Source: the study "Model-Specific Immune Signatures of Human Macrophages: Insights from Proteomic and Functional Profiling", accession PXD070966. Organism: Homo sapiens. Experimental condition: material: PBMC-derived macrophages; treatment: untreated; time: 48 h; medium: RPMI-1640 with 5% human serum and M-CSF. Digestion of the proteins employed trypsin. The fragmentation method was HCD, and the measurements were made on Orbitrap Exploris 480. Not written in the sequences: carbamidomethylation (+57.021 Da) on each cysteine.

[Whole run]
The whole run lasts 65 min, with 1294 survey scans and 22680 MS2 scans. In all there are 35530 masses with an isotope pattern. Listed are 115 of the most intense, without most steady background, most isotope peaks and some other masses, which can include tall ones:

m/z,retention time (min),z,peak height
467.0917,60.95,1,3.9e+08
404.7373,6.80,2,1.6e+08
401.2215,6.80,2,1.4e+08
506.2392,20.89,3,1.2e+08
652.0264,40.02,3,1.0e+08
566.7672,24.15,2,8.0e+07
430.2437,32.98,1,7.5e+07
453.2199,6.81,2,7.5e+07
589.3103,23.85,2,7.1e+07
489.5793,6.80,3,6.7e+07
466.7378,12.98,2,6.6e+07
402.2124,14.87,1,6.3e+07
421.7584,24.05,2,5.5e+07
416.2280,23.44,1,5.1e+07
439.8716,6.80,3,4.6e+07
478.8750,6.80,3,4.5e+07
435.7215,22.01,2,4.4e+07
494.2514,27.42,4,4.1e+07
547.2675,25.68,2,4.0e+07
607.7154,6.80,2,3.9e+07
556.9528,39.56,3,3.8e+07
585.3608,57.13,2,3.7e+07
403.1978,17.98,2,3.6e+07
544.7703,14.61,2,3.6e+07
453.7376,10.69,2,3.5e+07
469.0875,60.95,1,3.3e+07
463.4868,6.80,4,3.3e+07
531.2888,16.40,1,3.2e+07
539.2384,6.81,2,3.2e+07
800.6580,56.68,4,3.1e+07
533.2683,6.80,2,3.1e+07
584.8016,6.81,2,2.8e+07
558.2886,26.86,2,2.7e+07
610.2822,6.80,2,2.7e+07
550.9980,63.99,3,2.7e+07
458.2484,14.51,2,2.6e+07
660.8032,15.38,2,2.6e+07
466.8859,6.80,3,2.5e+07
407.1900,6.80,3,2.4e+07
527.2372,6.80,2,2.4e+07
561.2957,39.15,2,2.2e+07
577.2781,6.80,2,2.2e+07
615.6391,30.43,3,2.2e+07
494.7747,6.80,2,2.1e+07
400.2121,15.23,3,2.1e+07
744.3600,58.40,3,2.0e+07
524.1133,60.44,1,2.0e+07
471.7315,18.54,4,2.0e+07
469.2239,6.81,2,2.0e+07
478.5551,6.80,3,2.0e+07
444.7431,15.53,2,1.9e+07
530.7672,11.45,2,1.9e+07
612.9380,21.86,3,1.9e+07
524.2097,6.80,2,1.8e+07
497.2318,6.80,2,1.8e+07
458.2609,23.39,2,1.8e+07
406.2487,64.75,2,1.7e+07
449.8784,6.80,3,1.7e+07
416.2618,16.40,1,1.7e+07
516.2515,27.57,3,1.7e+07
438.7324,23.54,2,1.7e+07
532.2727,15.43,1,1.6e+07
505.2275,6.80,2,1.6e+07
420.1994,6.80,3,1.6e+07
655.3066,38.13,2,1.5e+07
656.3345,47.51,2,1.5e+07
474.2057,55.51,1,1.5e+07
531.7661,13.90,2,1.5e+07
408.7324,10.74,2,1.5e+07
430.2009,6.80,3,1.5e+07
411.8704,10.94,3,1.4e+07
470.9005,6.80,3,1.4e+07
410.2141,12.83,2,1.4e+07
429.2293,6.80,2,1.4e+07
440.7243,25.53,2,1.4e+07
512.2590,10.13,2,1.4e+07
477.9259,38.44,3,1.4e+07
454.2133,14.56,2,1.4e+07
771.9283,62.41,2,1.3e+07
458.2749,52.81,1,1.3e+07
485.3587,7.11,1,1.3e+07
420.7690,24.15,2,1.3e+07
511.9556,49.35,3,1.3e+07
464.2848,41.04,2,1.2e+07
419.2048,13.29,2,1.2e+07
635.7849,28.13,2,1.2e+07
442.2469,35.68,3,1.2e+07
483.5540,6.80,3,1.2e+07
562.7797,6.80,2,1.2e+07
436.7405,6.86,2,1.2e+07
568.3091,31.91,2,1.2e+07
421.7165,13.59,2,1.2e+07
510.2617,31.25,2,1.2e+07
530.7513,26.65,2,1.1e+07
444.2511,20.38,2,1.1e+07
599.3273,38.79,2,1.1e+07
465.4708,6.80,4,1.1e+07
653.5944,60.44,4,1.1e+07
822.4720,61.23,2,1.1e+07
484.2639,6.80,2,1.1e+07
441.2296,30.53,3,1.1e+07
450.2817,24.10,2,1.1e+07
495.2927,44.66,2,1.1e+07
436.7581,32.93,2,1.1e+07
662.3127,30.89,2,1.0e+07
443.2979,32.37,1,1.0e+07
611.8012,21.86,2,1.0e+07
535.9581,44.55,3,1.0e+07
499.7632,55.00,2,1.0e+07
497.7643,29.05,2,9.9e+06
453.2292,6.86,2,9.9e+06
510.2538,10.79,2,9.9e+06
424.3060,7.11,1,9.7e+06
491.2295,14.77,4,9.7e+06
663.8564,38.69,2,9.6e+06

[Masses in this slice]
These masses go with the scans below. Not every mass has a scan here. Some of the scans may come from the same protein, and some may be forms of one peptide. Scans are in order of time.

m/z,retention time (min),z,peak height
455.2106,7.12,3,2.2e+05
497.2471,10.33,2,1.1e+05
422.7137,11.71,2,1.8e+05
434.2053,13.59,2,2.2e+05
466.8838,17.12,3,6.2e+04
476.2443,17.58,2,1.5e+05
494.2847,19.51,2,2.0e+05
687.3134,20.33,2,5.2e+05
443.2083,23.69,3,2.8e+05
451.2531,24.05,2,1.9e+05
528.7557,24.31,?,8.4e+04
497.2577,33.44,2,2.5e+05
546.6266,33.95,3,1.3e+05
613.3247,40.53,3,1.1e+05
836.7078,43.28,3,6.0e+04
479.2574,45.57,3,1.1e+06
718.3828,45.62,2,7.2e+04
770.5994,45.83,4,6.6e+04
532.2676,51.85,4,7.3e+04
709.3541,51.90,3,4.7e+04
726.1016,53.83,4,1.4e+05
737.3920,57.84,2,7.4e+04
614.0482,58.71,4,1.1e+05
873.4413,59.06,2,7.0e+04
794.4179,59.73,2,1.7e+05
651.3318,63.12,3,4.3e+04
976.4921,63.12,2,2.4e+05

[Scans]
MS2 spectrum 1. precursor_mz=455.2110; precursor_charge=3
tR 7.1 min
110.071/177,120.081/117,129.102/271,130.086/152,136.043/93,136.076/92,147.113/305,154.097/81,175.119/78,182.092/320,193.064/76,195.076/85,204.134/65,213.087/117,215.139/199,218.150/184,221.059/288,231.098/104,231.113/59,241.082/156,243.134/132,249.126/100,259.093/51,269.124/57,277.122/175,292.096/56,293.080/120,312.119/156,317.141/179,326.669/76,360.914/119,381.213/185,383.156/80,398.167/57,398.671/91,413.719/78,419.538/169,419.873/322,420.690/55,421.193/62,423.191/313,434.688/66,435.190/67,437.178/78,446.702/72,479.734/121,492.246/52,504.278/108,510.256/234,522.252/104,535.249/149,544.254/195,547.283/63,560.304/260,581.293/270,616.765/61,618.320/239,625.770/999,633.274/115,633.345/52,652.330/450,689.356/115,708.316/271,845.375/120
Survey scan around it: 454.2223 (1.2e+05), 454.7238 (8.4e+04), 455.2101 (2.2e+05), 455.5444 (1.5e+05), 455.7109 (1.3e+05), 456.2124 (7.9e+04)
Peak assignments: 147.11 is y1 +K; 204.13 is y2 +G; 522.25 is y6; 708.32 is y8 +GE; 845.38 is y9 +H; 423.19 is y9^2; 479.73 is y10^2 +L; 544.25 is y11^2 +E; 625.77 is y12^2 +M[Dioxidation]; 277.12 is b2 +LM[Dioxidation]; 129.10 is y1-H2O; 130.09 is y1-NH3; 535.25 is y11-H2O^2; 616.77 is y12-H2O^2; 249.13 is a2; 110.07 is immonium H
Plausible peptides:
1. LM[Dioxidation]ELHGEGSSSGK [0.90]
Protein: Small ribosomal subunit protein eS1 (RPS3A, P61247)

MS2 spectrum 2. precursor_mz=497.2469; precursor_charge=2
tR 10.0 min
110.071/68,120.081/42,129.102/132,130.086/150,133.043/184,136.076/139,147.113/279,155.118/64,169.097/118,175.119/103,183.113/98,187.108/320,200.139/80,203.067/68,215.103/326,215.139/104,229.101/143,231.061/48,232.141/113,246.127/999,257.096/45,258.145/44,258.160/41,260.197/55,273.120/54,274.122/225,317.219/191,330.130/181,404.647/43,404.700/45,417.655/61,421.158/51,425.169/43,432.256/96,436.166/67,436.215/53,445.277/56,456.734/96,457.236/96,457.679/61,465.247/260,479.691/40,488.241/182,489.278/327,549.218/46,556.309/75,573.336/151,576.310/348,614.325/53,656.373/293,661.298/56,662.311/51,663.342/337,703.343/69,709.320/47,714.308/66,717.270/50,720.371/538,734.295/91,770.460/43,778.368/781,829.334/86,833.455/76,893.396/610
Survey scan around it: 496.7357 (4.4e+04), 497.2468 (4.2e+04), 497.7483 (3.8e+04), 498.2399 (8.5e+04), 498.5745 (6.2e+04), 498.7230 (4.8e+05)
Peak assignments: 147.11 is y1 +K; 260.20 is y2 +I; 317.22 is y3 +G; 445.28 is y4 +Q; 573.34 is y5 +Q; 720.37 is y6 +M[Oxidation]; 833.46 is y7 +L; 274.12 is b2 +CL; 421.16 is b3 +M[Oxidation]; 549.22 is b4 +Q; 734.30 is b6 +QG; 129.10 is y1-H2O; 130.09 is y1-NH3; 556.31 is y5-NH3; 656.37 is y6-CH4SO; 703.34 is y6-NH3; 717.27 is b6-NH3; 133.04 is a1; 246.13 is a2; 465.25 is p-CH4SO^2; 488.24 is p-H2O^2
Plausible peptides:
1. CLM[Oxidation]QQGIK [0.99]
Protein: Fermitin family homolog 3 (FERMT3, Q86UX7)
Further peaks fit a co-eluting peptide: VDDSSGSIGR, 2+, precursor 496.74. Ions: 175.12 is y1; 215.10 is b2; 232.14 is y2; 330.13 is b3; 432.26 is y4; 489.28 is y5; 576.31 is y6; 663.34 is y7; 778.37 is y8; 893.40 is y9

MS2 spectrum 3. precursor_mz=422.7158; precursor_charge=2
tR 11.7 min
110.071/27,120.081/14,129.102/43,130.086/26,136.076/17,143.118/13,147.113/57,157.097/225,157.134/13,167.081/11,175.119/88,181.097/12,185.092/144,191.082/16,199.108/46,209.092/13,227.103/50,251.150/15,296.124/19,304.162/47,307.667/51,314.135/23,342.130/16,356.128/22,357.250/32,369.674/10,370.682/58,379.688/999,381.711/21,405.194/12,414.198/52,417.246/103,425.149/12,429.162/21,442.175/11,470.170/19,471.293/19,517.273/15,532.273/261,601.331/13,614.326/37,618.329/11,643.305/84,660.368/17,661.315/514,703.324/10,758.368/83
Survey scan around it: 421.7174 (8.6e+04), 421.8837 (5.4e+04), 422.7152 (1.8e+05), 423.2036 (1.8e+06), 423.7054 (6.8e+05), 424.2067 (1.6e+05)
Peak assignments: 147.11 is y1 +K; 357.25 is y3 +PI; 471.29 is y4 +N; 618.33 is y5 +M[Oxidation]; 227.10 is b2 +EP; 129.10 is y1-H2O; 130.09 is y1-NH3; 209.09 is b2-H2O; 356.13 is b3-H2O; 470.17 is b4-H2O; 199.11 is a2; 414.20 is p-NH3^2
Plausible peptides:
1. EPM[Oxidation]NPIK [0.90]
Protein: Inorganic pyrophosphatase 2, mitochondrial (PPA2, Q9H2U2)
Further peaks fit a co-eluting peptide: SPEDLER, 2+, precursor 423.20. Ions: 175.12 is y1; 185.09 is b2; 304.16 is y2; 314.14 is b3; 417.25 is y3; 429.16 is b4; 532.27 is y4; 661.32 is y5; 758.37 is y6

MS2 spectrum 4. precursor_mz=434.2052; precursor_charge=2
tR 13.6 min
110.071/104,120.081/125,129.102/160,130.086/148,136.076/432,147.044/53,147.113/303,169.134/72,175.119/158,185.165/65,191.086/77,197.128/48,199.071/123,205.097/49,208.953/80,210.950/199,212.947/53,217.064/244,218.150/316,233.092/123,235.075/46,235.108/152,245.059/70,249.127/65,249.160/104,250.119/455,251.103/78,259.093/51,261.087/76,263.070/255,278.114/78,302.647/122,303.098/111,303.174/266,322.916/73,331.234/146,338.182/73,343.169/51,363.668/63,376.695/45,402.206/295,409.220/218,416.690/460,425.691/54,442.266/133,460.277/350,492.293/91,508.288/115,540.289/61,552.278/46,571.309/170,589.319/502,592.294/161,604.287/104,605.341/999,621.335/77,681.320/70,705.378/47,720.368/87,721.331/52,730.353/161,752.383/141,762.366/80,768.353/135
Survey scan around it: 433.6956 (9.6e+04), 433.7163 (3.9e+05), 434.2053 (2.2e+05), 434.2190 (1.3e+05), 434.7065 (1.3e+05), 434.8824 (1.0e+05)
Peak assignments: 175.12 is y1 +R; 338.18 is y2 +Y; 409.22 is y3 +A; 508.29 is y4 +V; 605.34 is y5 +P; 303.17 is y5^2; 720.37 is y6 +D; 263.07 is b2 +M[Oxidation]D; 199.07 is b2-CH4SO; 245.06 is b2-H2O; 235.08 is a2; 402.21 is p-CH4SO^2; 425.69 is p-NH3^2; 136.08 is immonium Y
Plausible peptides:
1. M[Oxidation]DPVAYR [0.99]
Protein: Glutamine--tRNA ligase (QARS1, P47897)
Further peaks fit a co-eluting peptide: NYEEIAK, 2+, precursor 433.72. Ions: 147.11 is y1; 218.15 is y2; 278.11 is b2; 331.23 is y3; 460.28 is y4; 589.32 is y5; 752.38 is y6

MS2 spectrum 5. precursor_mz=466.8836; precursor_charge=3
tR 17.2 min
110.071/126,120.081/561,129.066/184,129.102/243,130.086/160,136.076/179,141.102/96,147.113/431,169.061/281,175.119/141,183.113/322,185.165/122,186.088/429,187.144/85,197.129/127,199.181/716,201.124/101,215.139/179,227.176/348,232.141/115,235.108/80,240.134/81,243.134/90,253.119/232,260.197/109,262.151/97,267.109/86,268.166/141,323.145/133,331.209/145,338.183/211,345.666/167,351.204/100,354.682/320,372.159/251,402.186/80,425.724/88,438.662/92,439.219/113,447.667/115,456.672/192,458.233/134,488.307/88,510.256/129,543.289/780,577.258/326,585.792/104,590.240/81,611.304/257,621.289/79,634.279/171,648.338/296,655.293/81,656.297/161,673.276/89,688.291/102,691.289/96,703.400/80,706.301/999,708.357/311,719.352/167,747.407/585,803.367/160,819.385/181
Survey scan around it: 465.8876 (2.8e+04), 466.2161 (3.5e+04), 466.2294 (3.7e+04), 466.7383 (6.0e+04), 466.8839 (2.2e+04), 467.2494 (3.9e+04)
Peak assignments: 147.11 is y1 +K; 439.22 is y3 +YE; 510.26 is y4 +A; 611.30 is y5 +T; 708.36 is y6 +P; 354.68 is y6^2; 267.11 is b4^2; 590.24 is b5 +G; 691.29 is b6 +T; 129.10 is y1-H2O; 130.09 is y1-NH3; 673.28 is b6-H2O; 110.07 is immonium H; 120.08 is immonium F; 136.08 is immonium Y
Plausible peptides:
1. TM[Oxidation]HFGTPTAYEK [0.99]
Protein: Xaa-Pro aminopeptidase 1 (XPNPEP1, Q9NQW7)

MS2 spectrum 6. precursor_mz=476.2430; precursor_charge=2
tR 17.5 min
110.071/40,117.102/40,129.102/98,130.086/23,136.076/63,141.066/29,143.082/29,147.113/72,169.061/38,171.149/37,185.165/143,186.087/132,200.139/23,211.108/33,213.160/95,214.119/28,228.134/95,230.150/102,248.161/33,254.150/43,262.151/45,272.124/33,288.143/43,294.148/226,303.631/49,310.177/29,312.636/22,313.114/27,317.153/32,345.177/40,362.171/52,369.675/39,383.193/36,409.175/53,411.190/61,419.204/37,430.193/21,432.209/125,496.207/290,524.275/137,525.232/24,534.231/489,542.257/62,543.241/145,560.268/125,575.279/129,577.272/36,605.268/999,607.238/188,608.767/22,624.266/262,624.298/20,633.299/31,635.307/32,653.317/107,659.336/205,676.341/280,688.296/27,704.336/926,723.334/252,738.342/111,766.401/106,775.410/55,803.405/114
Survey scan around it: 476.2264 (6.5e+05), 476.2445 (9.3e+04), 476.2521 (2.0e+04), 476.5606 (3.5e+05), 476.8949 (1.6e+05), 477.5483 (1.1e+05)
Peak assignments: 147.11 is y1 +K; 248.16 is y2 +T; 411.19 is y3 +M[Dioxidation]; 524.28 is y4 +I; 653.32 is y5 +E; 766.40 is y6 +L; 186.09 is b2 +AN; 129.10 is y1-H2O; 130.09 is y1-NH3; 230.15 is y2-H2O; 635.31 is y5-H2O; 432.21 is y7-NH3^2; 169.06 is b2-NH3
Plausible peptides:
1. ANLEIM[Dioxidation]TK [0.90]
Protein: HLA class II histocompatibility antigen, DR alpha chain (HLA-DRA, P01903)

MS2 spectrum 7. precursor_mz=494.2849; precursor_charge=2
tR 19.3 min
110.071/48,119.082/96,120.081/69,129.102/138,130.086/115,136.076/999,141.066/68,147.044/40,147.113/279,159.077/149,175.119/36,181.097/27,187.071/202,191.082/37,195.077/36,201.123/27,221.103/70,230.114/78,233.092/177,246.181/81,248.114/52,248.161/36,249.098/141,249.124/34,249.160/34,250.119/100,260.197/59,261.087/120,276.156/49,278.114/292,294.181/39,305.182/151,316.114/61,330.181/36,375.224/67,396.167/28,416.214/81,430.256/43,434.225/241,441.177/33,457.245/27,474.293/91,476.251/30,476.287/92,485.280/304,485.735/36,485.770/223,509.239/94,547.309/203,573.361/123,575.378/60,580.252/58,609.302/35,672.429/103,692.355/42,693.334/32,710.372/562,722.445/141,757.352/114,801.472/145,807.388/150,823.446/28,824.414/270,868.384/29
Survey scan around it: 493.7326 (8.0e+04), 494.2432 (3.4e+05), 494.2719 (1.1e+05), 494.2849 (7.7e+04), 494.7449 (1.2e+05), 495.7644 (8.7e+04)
Peak assignments: 147.11 is y1 +K; 260.20 is y2 +I; 575.38 is y5 +TTL; 722.45 is y6 +F; 430.26 is y7^2 +H; 129.10 is y1-H2O; 130.09 is y1-NH3; 248.11 is b2-H2O; 249.10 is b2-NH3; 396.17 is b3-NH3; 823.45 is b7-H2O; 485.28 is p-H2O^2; 485.77 is p-NH3^2; 110.07 is immonium H; 120.08 is immonium F
Plausible peptides:
1. QHFTTLIK [0.99]
Protein: Chitinase-3-like protein 1 (CHI3L1, P36222)
Further peaks fit a co-eluting peptide: YNYIEGTK, 2+, precursor 494.24. Ions: 248.16 is y2; 278.11 is b2; 305.18 is y3; 434.23 is y4; 441.18 is b3; 547.31 is y5; 710.37 is y6; 824.41 is y7

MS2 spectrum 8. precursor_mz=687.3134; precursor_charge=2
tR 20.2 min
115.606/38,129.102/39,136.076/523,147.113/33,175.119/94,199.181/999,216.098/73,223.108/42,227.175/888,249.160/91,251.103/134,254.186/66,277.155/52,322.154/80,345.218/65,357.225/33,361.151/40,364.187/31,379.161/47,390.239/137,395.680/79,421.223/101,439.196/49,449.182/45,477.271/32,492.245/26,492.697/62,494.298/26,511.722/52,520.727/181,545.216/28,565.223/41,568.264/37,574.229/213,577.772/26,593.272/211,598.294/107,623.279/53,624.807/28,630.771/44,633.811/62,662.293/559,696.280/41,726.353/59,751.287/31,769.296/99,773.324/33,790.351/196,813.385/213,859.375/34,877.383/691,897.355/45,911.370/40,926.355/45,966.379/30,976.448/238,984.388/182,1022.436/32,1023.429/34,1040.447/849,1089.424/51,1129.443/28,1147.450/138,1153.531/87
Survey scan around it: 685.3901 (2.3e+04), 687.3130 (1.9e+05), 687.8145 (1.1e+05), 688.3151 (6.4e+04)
Peak assignments: 175.12 is y1 +R; 769.30 is y6; 897.36 is y7 +Q; 449.18 is y7^2; 984.39 is y8 +S; 492.70 is y8^2; 1147.45 is y9 +Y; 574.23 is y9^2; 630.77 is y10^2 +L; 227.18 is b2 +IL; 390.24 is b3 +Y; 477.27 is b4 +S; 751.29 is y6-H2O; 966.38 is y8-H2O; 1129.44 is y9-H2O; 565.22 is y9-H2O^2; 199.18 is a2; 216.10 is int(SQ); 223.11 is int(YS-CO); 249.16 is int(LY-CO); 251.10 is int(YS); 277.16 is int(LY); 361.15 is int(YSQ-H2O); 364.19 is int(LYS); 379.16 is int(YSQ); 492.25 is int(LYSQ); 136.08 is immonium Y
Plausible peptides:
1. ILYSQCGDVM[Dioxidation]R [0.85]
2. anything else [0.15]
Protein: Myosin light polypeptide 6 (MYL6, P60660) (or a close relative)

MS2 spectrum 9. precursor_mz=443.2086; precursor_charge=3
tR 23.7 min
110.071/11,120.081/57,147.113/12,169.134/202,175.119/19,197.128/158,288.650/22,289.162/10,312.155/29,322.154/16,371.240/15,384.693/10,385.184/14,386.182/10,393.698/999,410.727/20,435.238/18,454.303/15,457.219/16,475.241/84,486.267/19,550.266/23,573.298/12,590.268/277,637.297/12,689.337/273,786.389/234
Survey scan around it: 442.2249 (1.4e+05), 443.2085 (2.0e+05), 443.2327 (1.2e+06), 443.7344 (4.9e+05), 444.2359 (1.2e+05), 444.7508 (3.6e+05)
Peak assignments: 175.12 is y1 +R; 322.15 is y2 +M[Oxidation]; 435.24 is y3 +L; 550.27 is y4 +D; 637.30 is y5 +S; 386.18 is b3 +FTH; 457.22 is b4 +A; 371.24 is y3-CH4SO; 486.27 is y4-CH4SO; 573.30 is y5-CH4SO; 110.07 is immonium H; 120.08 is immonium F
Plausible peptides:
1. FTHAFSSDLM[Oxidation]R [0.90]
Protein: Fructose-2,6-bisphosphatase TIGAR (TIGAR, Q9NQ88)

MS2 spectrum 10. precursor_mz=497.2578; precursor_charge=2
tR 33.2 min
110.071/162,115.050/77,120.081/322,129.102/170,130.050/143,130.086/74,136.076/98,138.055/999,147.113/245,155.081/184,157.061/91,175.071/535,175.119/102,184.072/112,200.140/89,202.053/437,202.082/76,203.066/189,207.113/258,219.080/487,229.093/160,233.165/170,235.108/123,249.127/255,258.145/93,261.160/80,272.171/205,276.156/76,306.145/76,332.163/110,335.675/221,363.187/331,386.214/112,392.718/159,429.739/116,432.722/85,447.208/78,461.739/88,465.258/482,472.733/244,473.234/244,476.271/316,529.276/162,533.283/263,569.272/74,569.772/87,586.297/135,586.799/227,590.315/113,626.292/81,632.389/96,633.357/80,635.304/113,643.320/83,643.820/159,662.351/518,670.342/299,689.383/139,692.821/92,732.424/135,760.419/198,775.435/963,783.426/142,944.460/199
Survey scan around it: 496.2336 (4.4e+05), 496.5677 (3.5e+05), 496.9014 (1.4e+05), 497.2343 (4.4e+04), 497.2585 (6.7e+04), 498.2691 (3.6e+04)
Peak assignments: 147.11 is y1 +K; 276.16 is y2 +E; 363.19 is y3 +S; 476.27 is y4 +L; 662.35 is y5 +W; 775.44 is y6 +L; 461.74 is y7^2 +M[Oxidation]; 219.08 is b2 +AM[Oxidation]; 332.16 is b3 +L; 129.10 is y1-H2O; 130.09 is y1-NH3; 258.15 is y2-H2O; 429.74 is y7-CH4SO^2; 155.08 is b2-CH4SO; 465.26 is p-CH4SO^2; 447.21 is int(M[Oxidation]LW)
Plausible peptides:
1. AM[Oxidation]LWLSEK [0.99]
Protein: ATP-dependent 6-phosphofructokinase, liver type (PFKL, P17858)
Further peaks fit a co-eluting peptide: DSNNLCLHFNPR, 3+, precursor 496.23. Ions: 175.12 is y1; 203.07 is b2; 272.17 is y2; 386.21 is y3; 533.28 is y4; 670.34 is y5; 783.43 is y6

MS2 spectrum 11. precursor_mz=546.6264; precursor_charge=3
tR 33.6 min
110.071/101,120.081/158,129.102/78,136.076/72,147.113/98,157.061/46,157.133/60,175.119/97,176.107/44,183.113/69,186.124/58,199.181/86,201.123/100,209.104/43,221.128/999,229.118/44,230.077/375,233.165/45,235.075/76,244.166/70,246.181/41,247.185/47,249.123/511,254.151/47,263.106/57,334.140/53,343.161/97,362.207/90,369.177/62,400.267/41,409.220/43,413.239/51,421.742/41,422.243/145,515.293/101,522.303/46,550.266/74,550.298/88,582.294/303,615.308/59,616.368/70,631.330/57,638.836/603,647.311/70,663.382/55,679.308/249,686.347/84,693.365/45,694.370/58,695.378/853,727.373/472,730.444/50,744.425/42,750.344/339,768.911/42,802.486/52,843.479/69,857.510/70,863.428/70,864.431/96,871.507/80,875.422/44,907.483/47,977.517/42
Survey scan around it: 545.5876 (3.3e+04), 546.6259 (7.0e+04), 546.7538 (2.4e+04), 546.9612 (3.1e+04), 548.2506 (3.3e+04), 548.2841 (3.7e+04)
Peak assignments: 147.11 is y1 +K; 244.17 is y2 +P; 400.27 is y3 +R; 515.29 is y4 +D; 727.37 is y6 +PD; 864.43 is y7 +H; 977.52 is y8 +L; 582.29 is y10^2 +GE; 638.84 is y11^2 +I; 695.38 is y12^2 +I; 768.91 is y13^2 +F; 249.12 is b2 +TF; 362.21 is b3 +I; 129.10 is y1-H2O; 221.13 is a2; 413.24 is int(IIGE); 110.07 is immonium H; 120.08 is immonium F
Plausible peptides:
1. TFIIGELHPDDRPK [0.99]
Protein: Cytochrome b5 (CYB5A, P00167)

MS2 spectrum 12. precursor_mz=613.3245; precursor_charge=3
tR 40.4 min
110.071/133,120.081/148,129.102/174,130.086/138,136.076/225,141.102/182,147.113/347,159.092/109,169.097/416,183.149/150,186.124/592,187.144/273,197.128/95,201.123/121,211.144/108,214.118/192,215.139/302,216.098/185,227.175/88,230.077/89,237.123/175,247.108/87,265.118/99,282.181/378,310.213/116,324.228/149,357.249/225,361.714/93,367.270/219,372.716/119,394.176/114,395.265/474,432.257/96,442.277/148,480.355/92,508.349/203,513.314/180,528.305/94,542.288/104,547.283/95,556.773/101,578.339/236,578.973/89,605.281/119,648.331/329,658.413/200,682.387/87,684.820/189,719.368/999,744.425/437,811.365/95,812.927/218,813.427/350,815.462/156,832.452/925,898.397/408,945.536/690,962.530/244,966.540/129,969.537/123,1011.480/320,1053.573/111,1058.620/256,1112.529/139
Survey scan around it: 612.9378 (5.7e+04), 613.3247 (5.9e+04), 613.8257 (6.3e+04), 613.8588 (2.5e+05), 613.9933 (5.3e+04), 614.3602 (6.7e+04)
Peak assignments: 147.11 is y1 +K; 357.25 is y3 +PL; 361.71 is y6^2 +HDI; 966.54 is y8 +PF; 1053.57 is y9 +S; 812.93 is y14^2; 542.29 is y14^3; 214.12 is b2 +NV; 684.82 is b12^2; 129.10 is y1-H2O; 130.09 is y1-NH3; 186.12 is a2; 110.07 is immonium H; 120.08 is immonium F; 136.08 is immonium Y; 813.43 is y14^2+i
Plausible peptides:
1. NVTGHYISPFHDIPLK [0.90]
Protein: Inorganic pyrophosphatase 2, mitochondrial (PPA2, Q9H2U2)
Further peaks fit a co-eluting peptide: APILIATDVASR, 2+, precursor 613.86. Ions: 169.10 is b2; 282.18 is b3; 395.27 is b4; 432.26 is y4; 508.35 is b5; 547.28 is y5; 648.33 is y6; 719.37 is y7; 832.45 is y8; 945.54 is y9; 1058.62 is y10

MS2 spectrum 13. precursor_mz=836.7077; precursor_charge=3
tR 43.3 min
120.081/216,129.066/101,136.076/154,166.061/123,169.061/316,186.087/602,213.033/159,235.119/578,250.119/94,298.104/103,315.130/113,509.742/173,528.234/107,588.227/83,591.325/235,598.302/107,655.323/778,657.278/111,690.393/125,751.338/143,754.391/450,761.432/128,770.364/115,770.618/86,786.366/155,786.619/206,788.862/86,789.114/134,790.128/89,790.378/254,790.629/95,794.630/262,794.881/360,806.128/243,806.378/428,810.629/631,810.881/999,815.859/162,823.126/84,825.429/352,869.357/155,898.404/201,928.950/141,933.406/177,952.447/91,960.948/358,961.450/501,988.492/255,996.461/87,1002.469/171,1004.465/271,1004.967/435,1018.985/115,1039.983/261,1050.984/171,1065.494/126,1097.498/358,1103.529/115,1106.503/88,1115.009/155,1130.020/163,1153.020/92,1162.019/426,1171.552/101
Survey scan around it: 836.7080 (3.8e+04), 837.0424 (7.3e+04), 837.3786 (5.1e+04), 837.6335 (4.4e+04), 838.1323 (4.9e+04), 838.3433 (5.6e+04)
Peak assignments: 598.30 is y4; 655.32 is y5 +G; 754.39 is y6 +V; 825.43 is y7 +A; 988.49 is y8 +Y; 1103.53 is y9 +D; 960.95 is y16^2; 1004.47 is y17^2 +S; 1039.98 is y18^2 +A; 1097.50 is y19^2 +D; 1162.02 is y20^2 +E; 186.09 is b2 +GQ; 315.13 is b3 +E; 588.23 is b6 +DAS; 591.33 is y5-CH4SO; 690.39 is y6-CH4SO; 761.43 is y7-CH4SO; 928.95 is y16-CH4SO^2; 1065.49 is y19-CH4SO^2; 1130.02 is y20-CH4SO^2; 1153.02 is y20-H2O^2; 169.06 is b2-NH3; 298.10 is b3-NH3; 869.36 is b16-NH3^2; 120.08 is immonium F; 136.08 is immonium Y; 961.45 is y16^2+i; 1004.97 is y17^2+i
Plausible peptides:
1. GQEDASPDRFSNTDYAVGYM[Oxidation]LR [0.99]
Protein: Chitinase-3-like protein 1 (CHI3L1, P36222)

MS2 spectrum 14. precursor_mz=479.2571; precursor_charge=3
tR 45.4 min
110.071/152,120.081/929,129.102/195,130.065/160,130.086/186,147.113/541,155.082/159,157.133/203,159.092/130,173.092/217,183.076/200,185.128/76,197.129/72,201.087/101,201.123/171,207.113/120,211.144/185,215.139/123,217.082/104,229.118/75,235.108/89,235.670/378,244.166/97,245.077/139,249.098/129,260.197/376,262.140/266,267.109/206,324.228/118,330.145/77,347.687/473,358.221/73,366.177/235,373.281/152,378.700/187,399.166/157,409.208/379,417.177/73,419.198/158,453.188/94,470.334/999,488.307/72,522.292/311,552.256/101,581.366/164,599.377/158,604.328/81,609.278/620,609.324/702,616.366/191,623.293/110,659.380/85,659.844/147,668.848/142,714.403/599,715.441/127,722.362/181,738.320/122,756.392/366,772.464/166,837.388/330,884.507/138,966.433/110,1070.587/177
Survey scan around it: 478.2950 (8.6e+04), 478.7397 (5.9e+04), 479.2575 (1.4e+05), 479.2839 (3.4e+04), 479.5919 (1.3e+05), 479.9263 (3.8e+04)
Peak assignments: 147.11 is y1 +K; 260.20 is y2 +L; 373.28 is y3 +L; 470.33 is y4 +P; 235.67 is y4^2; 599.38 is y5 +E; 714.40 is y6 +D; 884.51 is y8 +GL; 1070.59 is y9 +W; 604.33 is y10^2 +H; 668.85 is y11^2 +E; 229.12 is b2 +VE; 366.18 is b3 +H; 552.26 is b4 +W; 609.28 is b5 +G; 722.36 is b6 +L; 837.39 is b7 +D; 419.20 is b7^2; 966.43 is b8 +E; 129.10 is y1-H2O; 130.09 is y1-NH3; 581.37 is y5-H2O; 659.84 is y11-H2O^2; 201.12 is a2; 211.14 is int(PL); 217.08 is int(DE-CO); 245.08 is int(DE); 249.10 is int(EH-H2O); 267.11 is int(EH); 324.23 is int(PLL); 453.19 is int(EHW); 110.07 is immonium H; 159.09 is immonium W
Plausible peptides:
1. VEHWGLDEPLLK [0.99]
Protein: HLA class II histocompatibility antigen, DR alpha chain (HLA-DRA, P01903) (or a close relative)
Further peaks fit a co-eluting peptide: EAFSLFDK, 2+, precursor 478.74. Ions: 201.09 is b2; 262.14 is y2; 409.21 is y3; 522.29 is y4; 609.32 is y5; 756.39 is y6

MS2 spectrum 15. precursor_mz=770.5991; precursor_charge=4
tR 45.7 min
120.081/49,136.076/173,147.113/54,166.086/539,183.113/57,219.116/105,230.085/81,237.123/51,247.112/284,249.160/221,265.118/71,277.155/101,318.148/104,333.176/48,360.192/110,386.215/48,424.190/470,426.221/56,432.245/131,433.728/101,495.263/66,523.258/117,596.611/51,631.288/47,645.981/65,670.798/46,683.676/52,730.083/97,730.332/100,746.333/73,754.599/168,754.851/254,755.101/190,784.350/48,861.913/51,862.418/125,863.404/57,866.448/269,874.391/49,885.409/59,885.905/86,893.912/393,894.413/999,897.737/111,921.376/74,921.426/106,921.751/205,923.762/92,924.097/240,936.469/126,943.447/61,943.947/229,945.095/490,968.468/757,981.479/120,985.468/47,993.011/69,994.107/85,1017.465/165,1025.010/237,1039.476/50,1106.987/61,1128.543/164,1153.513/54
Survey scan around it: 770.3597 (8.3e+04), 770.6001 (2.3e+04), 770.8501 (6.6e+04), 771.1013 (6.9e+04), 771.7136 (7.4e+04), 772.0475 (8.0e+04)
Peak assignments: 147.11 is y1 +K; 333.18 is y3 +GE; 432.25 is y4 +V; 981.48 is y9; 1106.99 is y19^2; 897.74 is y24^3; 945.10 is y26^3 +AA; 994.11 is y27^3 +M[Oxidation]; 247.11 is b2 +VM[Oxidation]; 318.15 is b3 +A; 631.29 is y6-NH3; 874.39 is y15-NH3^2; 183.11 is b2-CH4SO; 219.12 is a2; 754.60 is p-CH4SO^4; 120.08 is immonium F; 136.08 is immonium Y; 754.85 is p-CH4SO^4+i; 755.10 is p-CH4SO^4+2i
Plausible peptides:
1. VM[Oxidation]AAAQAAHADDFIQEM[Oxidation]EHGIYTDVGEK [0.90]
Protein: Antigen peptide transporter 2 (TAP2, Q03519)
Further peaks fit a co-eluting peptide: YIM[Oxidation]VPSGNM[Oxidation]GVFDPTEIHNR, 3+, precursor 770.36. Ions: 277.16 is b2; 424.19 is b3; 426.22 is y3; 523.26 is b4; 866.45 is y7; 1128.54 is y9

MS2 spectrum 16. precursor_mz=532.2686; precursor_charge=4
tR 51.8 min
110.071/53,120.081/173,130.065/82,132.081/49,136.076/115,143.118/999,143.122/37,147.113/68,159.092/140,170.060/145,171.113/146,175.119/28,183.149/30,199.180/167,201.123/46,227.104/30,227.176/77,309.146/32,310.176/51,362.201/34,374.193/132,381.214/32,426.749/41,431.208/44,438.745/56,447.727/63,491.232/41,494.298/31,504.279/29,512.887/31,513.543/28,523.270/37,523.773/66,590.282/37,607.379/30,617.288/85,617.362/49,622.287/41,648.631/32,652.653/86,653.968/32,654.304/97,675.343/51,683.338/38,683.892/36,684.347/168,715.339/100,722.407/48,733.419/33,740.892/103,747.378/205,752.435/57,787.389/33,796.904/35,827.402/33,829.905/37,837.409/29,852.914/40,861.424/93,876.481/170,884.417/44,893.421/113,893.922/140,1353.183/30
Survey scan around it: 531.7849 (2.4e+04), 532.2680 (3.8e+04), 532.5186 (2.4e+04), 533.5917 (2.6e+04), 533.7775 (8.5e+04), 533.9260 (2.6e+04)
Peak assignments: 147.11 is y1 +K; 431.21 is y3 +HM[Oxidation]; 617.29 is y4 +W; 309.15 is y4^2; 787.39 is y6 +GL; 715.34 is y11^2; 893.42 is y14^2 +ENI; 652.65 is y16^3 +GI; 171.11 is b2 +GI; 683.34 is y11-CH4SO^2; 861.42 is y14-CH4SO^2; 143.12 is a2; 110.07 is immonium H; 136.08 is immonium Y; 159.09 is immonium W; 893.92 is y14^2+i
Plausible peptides:
1. GIGIENIHYLNDGLWHM[Oxidation]K [0.90]
Protein: Malignant T-cell-amplified sequence 1 (MCTS1, Q9ULC4) (or a close relative)

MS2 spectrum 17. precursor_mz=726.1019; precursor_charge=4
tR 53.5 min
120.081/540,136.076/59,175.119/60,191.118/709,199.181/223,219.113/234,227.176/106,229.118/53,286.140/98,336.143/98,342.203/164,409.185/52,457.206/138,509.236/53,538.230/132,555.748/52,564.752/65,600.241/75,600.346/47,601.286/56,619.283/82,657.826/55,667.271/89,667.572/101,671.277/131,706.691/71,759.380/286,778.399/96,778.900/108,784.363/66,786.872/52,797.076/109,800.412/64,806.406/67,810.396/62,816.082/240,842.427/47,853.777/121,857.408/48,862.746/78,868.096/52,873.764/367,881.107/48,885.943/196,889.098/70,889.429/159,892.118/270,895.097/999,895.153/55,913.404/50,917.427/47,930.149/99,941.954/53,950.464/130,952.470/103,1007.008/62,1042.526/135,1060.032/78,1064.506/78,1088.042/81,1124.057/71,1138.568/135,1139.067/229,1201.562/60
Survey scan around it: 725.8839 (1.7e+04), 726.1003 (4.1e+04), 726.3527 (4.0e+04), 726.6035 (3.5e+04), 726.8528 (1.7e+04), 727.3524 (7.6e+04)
Peak assignments: 175.12 is y1 +R; 409.19 is y3 +SM[Oxidation]; 538.23 is y4 +E; 667.27 is y5 +E; 1064.51 is y9; 1201.56 is y10 +H; 601.29 is y10^2; 657.83 is y11^2 +L; 778.40 is y13^2 +LQ; 842.43 is y14^2 +Q; 885.94 is y15^2 +S; 950.46 is y16^2 +E; 1007.01 is y17^2 +I; 1042.53 is y18^2 +A; 1124.06 is y19^2 +Y; 862.75 is y22^3 +SDH; 895.10 is y23^3 +P; 219.11 is b2 +AF; 941.95 is y16-NH3^2; 191.12 is a2; 600.24 is int(PSDHY); 671.28 is int(PSDHYA); 120.08 is immonium F; 136.08 is immonium Y; 778.90 is y13^2+i
Plausible peptides:
1. AFPSDHYAIESQLQLHGLNIEESM[Oxidation]R [0.99]
Protein: Kynureninase (KYNU, Q16719)

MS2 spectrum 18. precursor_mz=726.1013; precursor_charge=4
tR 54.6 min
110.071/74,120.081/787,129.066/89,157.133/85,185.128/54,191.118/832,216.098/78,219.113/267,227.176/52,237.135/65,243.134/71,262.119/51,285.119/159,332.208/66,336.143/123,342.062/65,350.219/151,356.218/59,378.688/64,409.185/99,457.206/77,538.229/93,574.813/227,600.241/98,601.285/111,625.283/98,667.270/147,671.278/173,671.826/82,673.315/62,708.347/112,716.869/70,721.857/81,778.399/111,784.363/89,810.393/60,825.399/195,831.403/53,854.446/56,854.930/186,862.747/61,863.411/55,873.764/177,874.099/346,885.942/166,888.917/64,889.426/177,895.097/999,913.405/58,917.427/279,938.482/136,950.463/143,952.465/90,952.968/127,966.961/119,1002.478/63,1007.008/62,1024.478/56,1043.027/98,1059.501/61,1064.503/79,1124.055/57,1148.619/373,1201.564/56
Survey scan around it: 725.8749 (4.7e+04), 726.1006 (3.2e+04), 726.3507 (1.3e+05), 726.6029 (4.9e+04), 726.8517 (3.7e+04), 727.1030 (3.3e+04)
The same precursor as scan 17. The peaks in common include scan 17's y10^2, y13^2, y15^2, y16^2, y17^2, y19^2, y22^3 and y23^3.
Peak assignments: 409.19 is y3 +SM[Oxidation]R; 538.23 is y4 +E; 667.27 is y5 +E; 1064.50 is y9; 1201.56 is y10 +H; 601.29 is y10^2; 721.86 is y12^2 +QL; 778.40 is y13^2 +L; 885.94 is y15^2 +SQ; 950.46 is y16^2 +E; 1007.01 is y17^2 +I; 1124.06 is y19^2 +YA; 862.75 is y22^3 +SDH; 895.10 is y23^3 +P; 708.35 is y24^4 +F; 219.11 is b2 +AF; 191.12 is a2; 157.13 is int(AI-CO); 185.13 is int(AI); 243.13 is int(IE); 600.24 is int(PSDHY); 671.28 is int(PSDHYA); 110.07 is immonium H; 120.08 is immonium F
Plausible peptides:
1. AFPSDHYAIESQLQLHGLNIEESM[Oxidation]R [0.99]
Protein: Kynureninase (KYNU, Q16719)
Further peaks fit a co-eluting peptide: GASSPLITVFTDDK, 2+, precursor 725.87. Ions: 129.07 is b2; 216.10 is b3; 625.28 is y5; 825.40 is y7; 938.48 is y8; 1148.62 is y10

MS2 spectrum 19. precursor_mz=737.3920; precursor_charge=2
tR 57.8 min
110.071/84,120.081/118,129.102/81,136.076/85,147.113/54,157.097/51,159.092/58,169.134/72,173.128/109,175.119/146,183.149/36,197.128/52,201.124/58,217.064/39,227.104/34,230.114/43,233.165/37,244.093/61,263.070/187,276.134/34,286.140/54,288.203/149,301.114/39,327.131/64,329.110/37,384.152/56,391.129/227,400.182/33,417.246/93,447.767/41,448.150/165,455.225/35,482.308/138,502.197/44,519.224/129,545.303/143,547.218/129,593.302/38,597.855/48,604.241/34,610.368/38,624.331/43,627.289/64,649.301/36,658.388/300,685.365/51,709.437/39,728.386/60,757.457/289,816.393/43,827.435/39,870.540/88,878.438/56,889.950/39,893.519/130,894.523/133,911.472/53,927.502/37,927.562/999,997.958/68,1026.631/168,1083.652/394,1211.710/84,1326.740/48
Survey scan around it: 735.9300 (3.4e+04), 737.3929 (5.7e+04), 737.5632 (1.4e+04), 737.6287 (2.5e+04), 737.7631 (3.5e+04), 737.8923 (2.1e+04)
Peak assignments: 175.12 is y1 +R; 288.20 is y2 +L; 417.25 is y3 +E; 545.30 is y4 +Q; 658.39 is y5 +L; 757.46 is y6 +V; 870.54 is y7 +L; 927.56 is y8 +G; 1026.63 is y9 +V; 1083.65 is y10 +G; 1211.71 is y11 +Q; 1326.74 is y12 +D; 263.07 is b2 +M[Oxidation]D; 391.13 is b3 +Q; 448.15 is b4 +G; 547.22 is b5 +V; 604.24 is b6 +G; 816.39 is b8 +LV; 327.13 is b3-CH4SO; 384.15 is b4-CH4SO; 911.47 is b9-H2O; 519.22 is a5; 728.39 is p-H2O^2; 129.10 is int(GV-CO); 157.10 is int(GV); 244.09 is int(DQ); 301.11 is int(DQG); 400.18 is int(DQGV)
Plausible peptides:
1. M[Oxidation]DQGVGLVLQELR [0.99]
Protein: N-sulphoglucosamine sulphohydrolase (SGSH, P51688)
Further peaks fit a co-eluting peptide: FGGEHVPNSPFQVTALAGDQPSVQPPLR, 4+, precursor 737.13. Ions: 482.31 is y4; 610.37 is y5; 627.29 is b6; 709.44 is y6; 893.52 is y8

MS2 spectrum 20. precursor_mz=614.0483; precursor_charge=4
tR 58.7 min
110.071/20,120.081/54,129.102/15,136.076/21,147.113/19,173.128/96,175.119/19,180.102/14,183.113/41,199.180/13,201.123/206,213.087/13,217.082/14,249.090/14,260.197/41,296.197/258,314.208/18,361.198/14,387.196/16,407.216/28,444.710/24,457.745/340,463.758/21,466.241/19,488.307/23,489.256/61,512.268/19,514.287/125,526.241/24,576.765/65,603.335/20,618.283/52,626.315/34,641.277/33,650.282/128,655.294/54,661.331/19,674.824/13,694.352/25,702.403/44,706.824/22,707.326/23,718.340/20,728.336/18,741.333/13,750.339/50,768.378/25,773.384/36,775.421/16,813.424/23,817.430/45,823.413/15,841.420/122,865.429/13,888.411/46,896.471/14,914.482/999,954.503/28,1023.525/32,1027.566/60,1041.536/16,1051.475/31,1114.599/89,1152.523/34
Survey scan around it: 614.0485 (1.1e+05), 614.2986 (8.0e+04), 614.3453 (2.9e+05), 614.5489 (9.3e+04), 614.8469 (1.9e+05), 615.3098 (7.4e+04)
Peak assignments: 175.12 is y1 +R; 361.20 is y2 +W; 489.26 is y4 +GA; 626.32 is y5 +H; 773.38 is y6 +F; 387.20 is y6^2; 888.41 is y7 +D; 444.71 is y7^2; 1051.48 is y8 +Y; 526.24 is y8^2; 1152.52 is y9 +T; 576.77 is y9^2; 650.28 is y10^2 +M[Oxidation]; 706.82 is y11^2 +I; 750.34 is y12^2 +S; 201.12 is b2 +IS; 466.24 is b4 +QH; 694.35 is b6 +LD; 841.42 is b7 +F; 954.50 is b8 +I; 1041.54 is b9 +S; 618.28 is y10-CH4SO^2; 641.28 is y10-H2O^2; 674.82 is y11-CH4SO^2; 718.34 is y12-CH4SO^2; 741.33 is y12-H2O^2; 183.11 is b2-H2O; 823.41 is b7-H2O; 1023.53 is b9-H2O; 512.27 is b9-H2O^2; 173.13 is a2; 813.42 is a7; 296.20 is int(ISI-H2O); 314.21 is int(ISI); 110.07 is immonium H; 120.08 is immonium F; 136.08 is immonium Y; 707.33 is y11^2+i
Plausible peptides:
1. ISQHLDFISIM[Oxidation]TYDFHGAWR [0.99]
Protein: Chitinase-3-like protein 1 (CHI3L1, P36222)

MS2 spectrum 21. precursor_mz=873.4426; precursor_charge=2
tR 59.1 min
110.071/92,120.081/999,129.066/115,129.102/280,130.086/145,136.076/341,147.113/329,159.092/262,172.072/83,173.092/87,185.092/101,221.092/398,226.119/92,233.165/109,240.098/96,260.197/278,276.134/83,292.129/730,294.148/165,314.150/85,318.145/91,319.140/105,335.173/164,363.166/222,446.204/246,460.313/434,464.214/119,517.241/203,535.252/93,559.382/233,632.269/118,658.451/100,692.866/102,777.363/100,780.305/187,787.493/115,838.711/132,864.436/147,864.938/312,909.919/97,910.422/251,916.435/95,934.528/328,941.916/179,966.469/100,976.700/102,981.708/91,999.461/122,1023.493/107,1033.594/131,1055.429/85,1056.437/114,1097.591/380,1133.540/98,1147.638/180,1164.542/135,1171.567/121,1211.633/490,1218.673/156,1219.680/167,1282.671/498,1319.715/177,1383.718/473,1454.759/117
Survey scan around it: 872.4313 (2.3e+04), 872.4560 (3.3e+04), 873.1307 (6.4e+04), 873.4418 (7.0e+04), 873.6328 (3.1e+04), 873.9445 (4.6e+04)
Peak assignments: 147.11 is y1 +K; 260.20 is y2 +L; 460.31 is y4 +SL; 559.38 is y5 +V; 658.45 is y6 +V; 787.49 is y7 +E; 934.53 is y8 +M[Oxidation]; 1097.59 is y9 +Y; 1211.63 is y10 +N; 1282.67 is y11 +A; 1383.72 is y12 +T; 1454.76 is y13 +A; 221.09 is b2 +YG; 292.13 is b3 +A; 363.17 is b4 +A; 464.21 is b5 +T; 535.25 is b6 +A; 129.10 is y1-H2O; 130.09 is y1-NH3; 1033.59 is y9-CH4SO; 1147.64 is y10-CH4SO; 1218.67 is y11-CH4SO; 1319.72 is y12-CH4SO; 446.20 is b5-H2O; 517.24 is b6-H2O; 632.27 is b7-NH3; 335.17 is a4; 864.44 is p-H2O^2; 864.94 is p-NH3^2; 129.07 is int(GA); 173.09 is int(AT); 136.08 is immonium Y; 1219.68 is y11-CH4SO+i
Plausible peptides:
1. YGAATANYM[Oxidation]EVVSLLK [0.99]
Protein: Glycerol-3-phosphate dehydrogenase, mitochondrial (GPD2, P43304)

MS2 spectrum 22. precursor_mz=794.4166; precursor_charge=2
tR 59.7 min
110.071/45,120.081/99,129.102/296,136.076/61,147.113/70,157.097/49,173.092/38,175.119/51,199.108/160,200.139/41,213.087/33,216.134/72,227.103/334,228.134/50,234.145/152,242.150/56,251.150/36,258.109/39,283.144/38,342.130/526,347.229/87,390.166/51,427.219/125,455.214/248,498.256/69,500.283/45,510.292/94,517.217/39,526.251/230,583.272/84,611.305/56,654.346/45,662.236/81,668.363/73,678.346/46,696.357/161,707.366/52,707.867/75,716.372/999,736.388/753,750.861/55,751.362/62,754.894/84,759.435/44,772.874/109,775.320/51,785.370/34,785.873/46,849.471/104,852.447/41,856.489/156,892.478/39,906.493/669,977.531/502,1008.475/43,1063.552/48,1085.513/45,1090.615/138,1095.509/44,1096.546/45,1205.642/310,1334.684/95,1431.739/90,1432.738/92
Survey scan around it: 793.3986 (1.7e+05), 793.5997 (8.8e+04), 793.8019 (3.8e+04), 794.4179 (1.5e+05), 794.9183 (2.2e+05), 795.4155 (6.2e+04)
Peak assignments: 147.11 is y1 +K; 234.15 is y2 +S; 347.23 is y3 +L; 510.29 is y4 +Y; 736.39 is y6 +PE; 849.47 is y7 +L; 906.49 is y8 +G; 977.53 is y9 +A; 1090.62 is y10 +L; 1205.64 is y11 +D; 1334.68 is y12 +E; 1431.74 is y13 +P; 716.37 is y13^2; 157.10 is b2 +GV; 611.31 is b6; 852.45 is b9 +AGL; 216.13 is y2-H2O; 707.37 is y13-H2O^2; 129.10 is a2; 199.11 is int(PE-CO); 227.10 is int(PE); 242.15 is int(LAG); 342.13 is int(PED); 390.17 is int(PEY); 455.21 is int(PEDL); 526.25 is int(PEDLA); 583.27 is int(PEDLAG); 136.08 is immonium Y; 707.87 is y13-H2O^2+i; 1432.74 is y13+i
Plausible peptides:
1. GVPEDLAGLPEYLSK [0.99]
Protein: Transient receptor potential cation channel subfamily V member 2 (TRPV2, Q9Y5S1)

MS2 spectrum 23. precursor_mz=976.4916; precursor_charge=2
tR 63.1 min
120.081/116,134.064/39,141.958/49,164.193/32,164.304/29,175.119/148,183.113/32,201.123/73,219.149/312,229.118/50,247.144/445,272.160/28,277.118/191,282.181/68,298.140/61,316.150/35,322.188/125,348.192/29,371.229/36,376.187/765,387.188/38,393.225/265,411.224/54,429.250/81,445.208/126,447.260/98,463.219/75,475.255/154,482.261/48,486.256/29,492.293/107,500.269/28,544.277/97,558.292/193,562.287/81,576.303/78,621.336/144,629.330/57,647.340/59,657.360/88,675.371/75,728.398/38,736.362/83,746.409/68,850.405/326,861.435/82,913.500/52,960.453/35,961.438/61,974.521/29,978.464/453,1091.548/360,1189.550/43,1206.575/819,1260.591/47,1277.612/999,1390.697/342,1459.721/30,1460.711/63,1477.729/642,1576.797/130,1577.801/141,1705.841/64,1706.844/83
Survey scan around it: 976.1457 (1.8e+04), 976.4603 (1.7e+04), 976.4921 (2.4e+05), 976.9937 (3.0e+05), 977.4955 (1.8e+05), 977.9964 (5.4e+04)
Peak assignments: 175.12 is y1 +R; 322.19 is y2 +F; 393.23 is y3 +A; 492.29 is y4 +V; 621.34 is y5 +E; 736.36 is y6 +D; 850.41 is y7 +N; 978.46 is y8 +Q; 1091.55 is y9 +L; 1206.58 is y10 +D; 1277.61 is y11 +A; 1390.70 is y12 +L; 1477.73 is y13 +S; 1576.80 is y14 +V; 1705.84 is y15 +E; 247.14 is b2 +VF; 376.19 is b3 +E; 475.26 is b4 +V; 562.29 is b5 +S; 675.37 is b6 +L; 746.41 is b7 +A; 861.44 is b8 +D; 974.52 is b9 +L; 960.45 is y8-H2O; 961.44 is y8-NH3; 1189.55 is y10-NH3; 1260.59 is y11-NH3; 1459.72 is y13-H2O; 544.28 is b5-H2O; 657.36 is b6-H2O; 728.40 is b7-H2O; 219.15 is a2; 348.19 is a3; 447.26 is a4; 183.11 is int(SL-H2O); 201.12 is int(SL); 229.12 is int(EV); 272.16 is int(SLA); 277.12 is int(FE); 298.14 is int(EVS-H2O); 316.15 is int(EVS); 371.23 is int(VSLA); 387.19 is int(SLAD); 463.22 is int(FEVS); 120.08 is immonium F; 1577.80 is y14+i; 1706.84 is y15+i
Plausible peptides:
1. VFEVSLADLQNDEVAFR [0.99]
Protein: Small ribosomal subunit protein eS1 (RPS3A, P61247)

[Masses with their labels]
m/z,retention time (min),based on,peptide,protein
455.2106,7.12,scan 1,LM[Dioxidation]ELHGEGSSSGK,RPS3A
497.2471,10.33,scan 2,CLM[Oxidation]QQGIK,FERMT3
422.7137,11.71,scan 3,EPM[Oxidation]NPIK,PPA2
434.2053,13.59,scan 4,M[Oxidation]DPVAYR,QARS1
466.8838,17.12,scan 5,TM[Oxidation]HFGTPTAYEK,XPNPEP1
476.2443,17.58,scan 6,ANLEIM[Dioxidation]TK,HLA-DRA
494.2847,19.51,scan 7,QHFTTLIK,CHI3L1
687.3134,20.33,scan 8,ILYSQCGDVM[Dioxidation]R,MYL6 (or a close relative)
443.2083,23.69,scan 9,FTHAFSSDLM[Oxidation]R,TIGAR
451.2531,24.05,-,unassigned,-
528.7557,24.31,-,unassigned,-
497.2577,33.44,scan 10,AM[Oxidation]LWLSEK,PFKL
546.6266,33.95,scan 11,TFIIGELHPDDRPK,CYB5A
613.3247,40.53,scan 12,NVTGHYISPFHDIPLK,PPA2
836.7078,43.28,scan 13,GQEDASPDRFSNTDYAVGYM[Oxidation]LR,CHI3L1
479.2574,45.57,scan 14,VEHWGLDEPLLK,HLA-DRA (or a close relative)
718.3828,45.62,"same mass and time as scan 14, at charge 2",VEHWGLDEPLLK,HLA-DRA (or a close relative)
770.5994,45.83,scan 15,VM[Oxidation]AAAQAAHADDFIQEM[Oxidation]EHGIYTDVGEK,TAP2
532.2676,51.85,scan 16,GIGIENIHYLNDGLWHM[Oxidation]K,MCTS1 (or a close relative)
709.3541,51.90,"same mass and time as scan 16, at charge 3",GIGIENIHYLNDGLWHM[Oxidation]K,MCTS1 (or a close relative)
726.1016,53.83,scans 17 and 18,AFPSDHYAIESQLQLHGLNIEESM[Oxidation]R,KYNU
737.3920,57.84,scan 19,M[Oxidation]DQGVGLVLQELR,SGSH
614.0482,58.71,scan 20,ISQHLDFISIM[Oxidation]TYDFHGAWR,CHI3L1
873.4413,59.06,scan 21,YGAATANYM[Oxidation]EVVSLLK,GPD2
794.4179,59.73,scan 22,GVPEDLAGLPEYLSK,TRPV2
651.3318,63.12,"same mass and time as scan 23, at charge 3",VFEVSLADLQNDEVAFR,RPS3A
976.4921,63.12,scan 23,VFEVSLADLQNDEVAFR,RPS3A

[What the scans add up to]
- Scans 1 and 23: 2 peptides of Small ribosomal subunit protein eS1 (RPS3A, P61247). These scans cover residues 66-82 and 228-240 of its 264 residues.
- Scans 3 and 12: 2 peptides of Inorganic pyrophosphatase 2, mitochondrial (PPA2, Q9H2U2). These scans cover residues 54-69 and 112-118 of its 334 residues.
- Scans 6 and 14: 2 peptides of HLA class II histocompatibility antigen, DR alpha chain (HLA-DRA, P01903). These scans cover residues 93-100 and 190-201 of its 254 residues. 1 of the peptides could also come from a close relative.
- Scans 7, 13 and 20: 3 peptides of Chitinase-3-like protein 1 (CHI3L1, P36222). These scans cover residues 148-155, 194-213 and 225-246 of its 383 residues.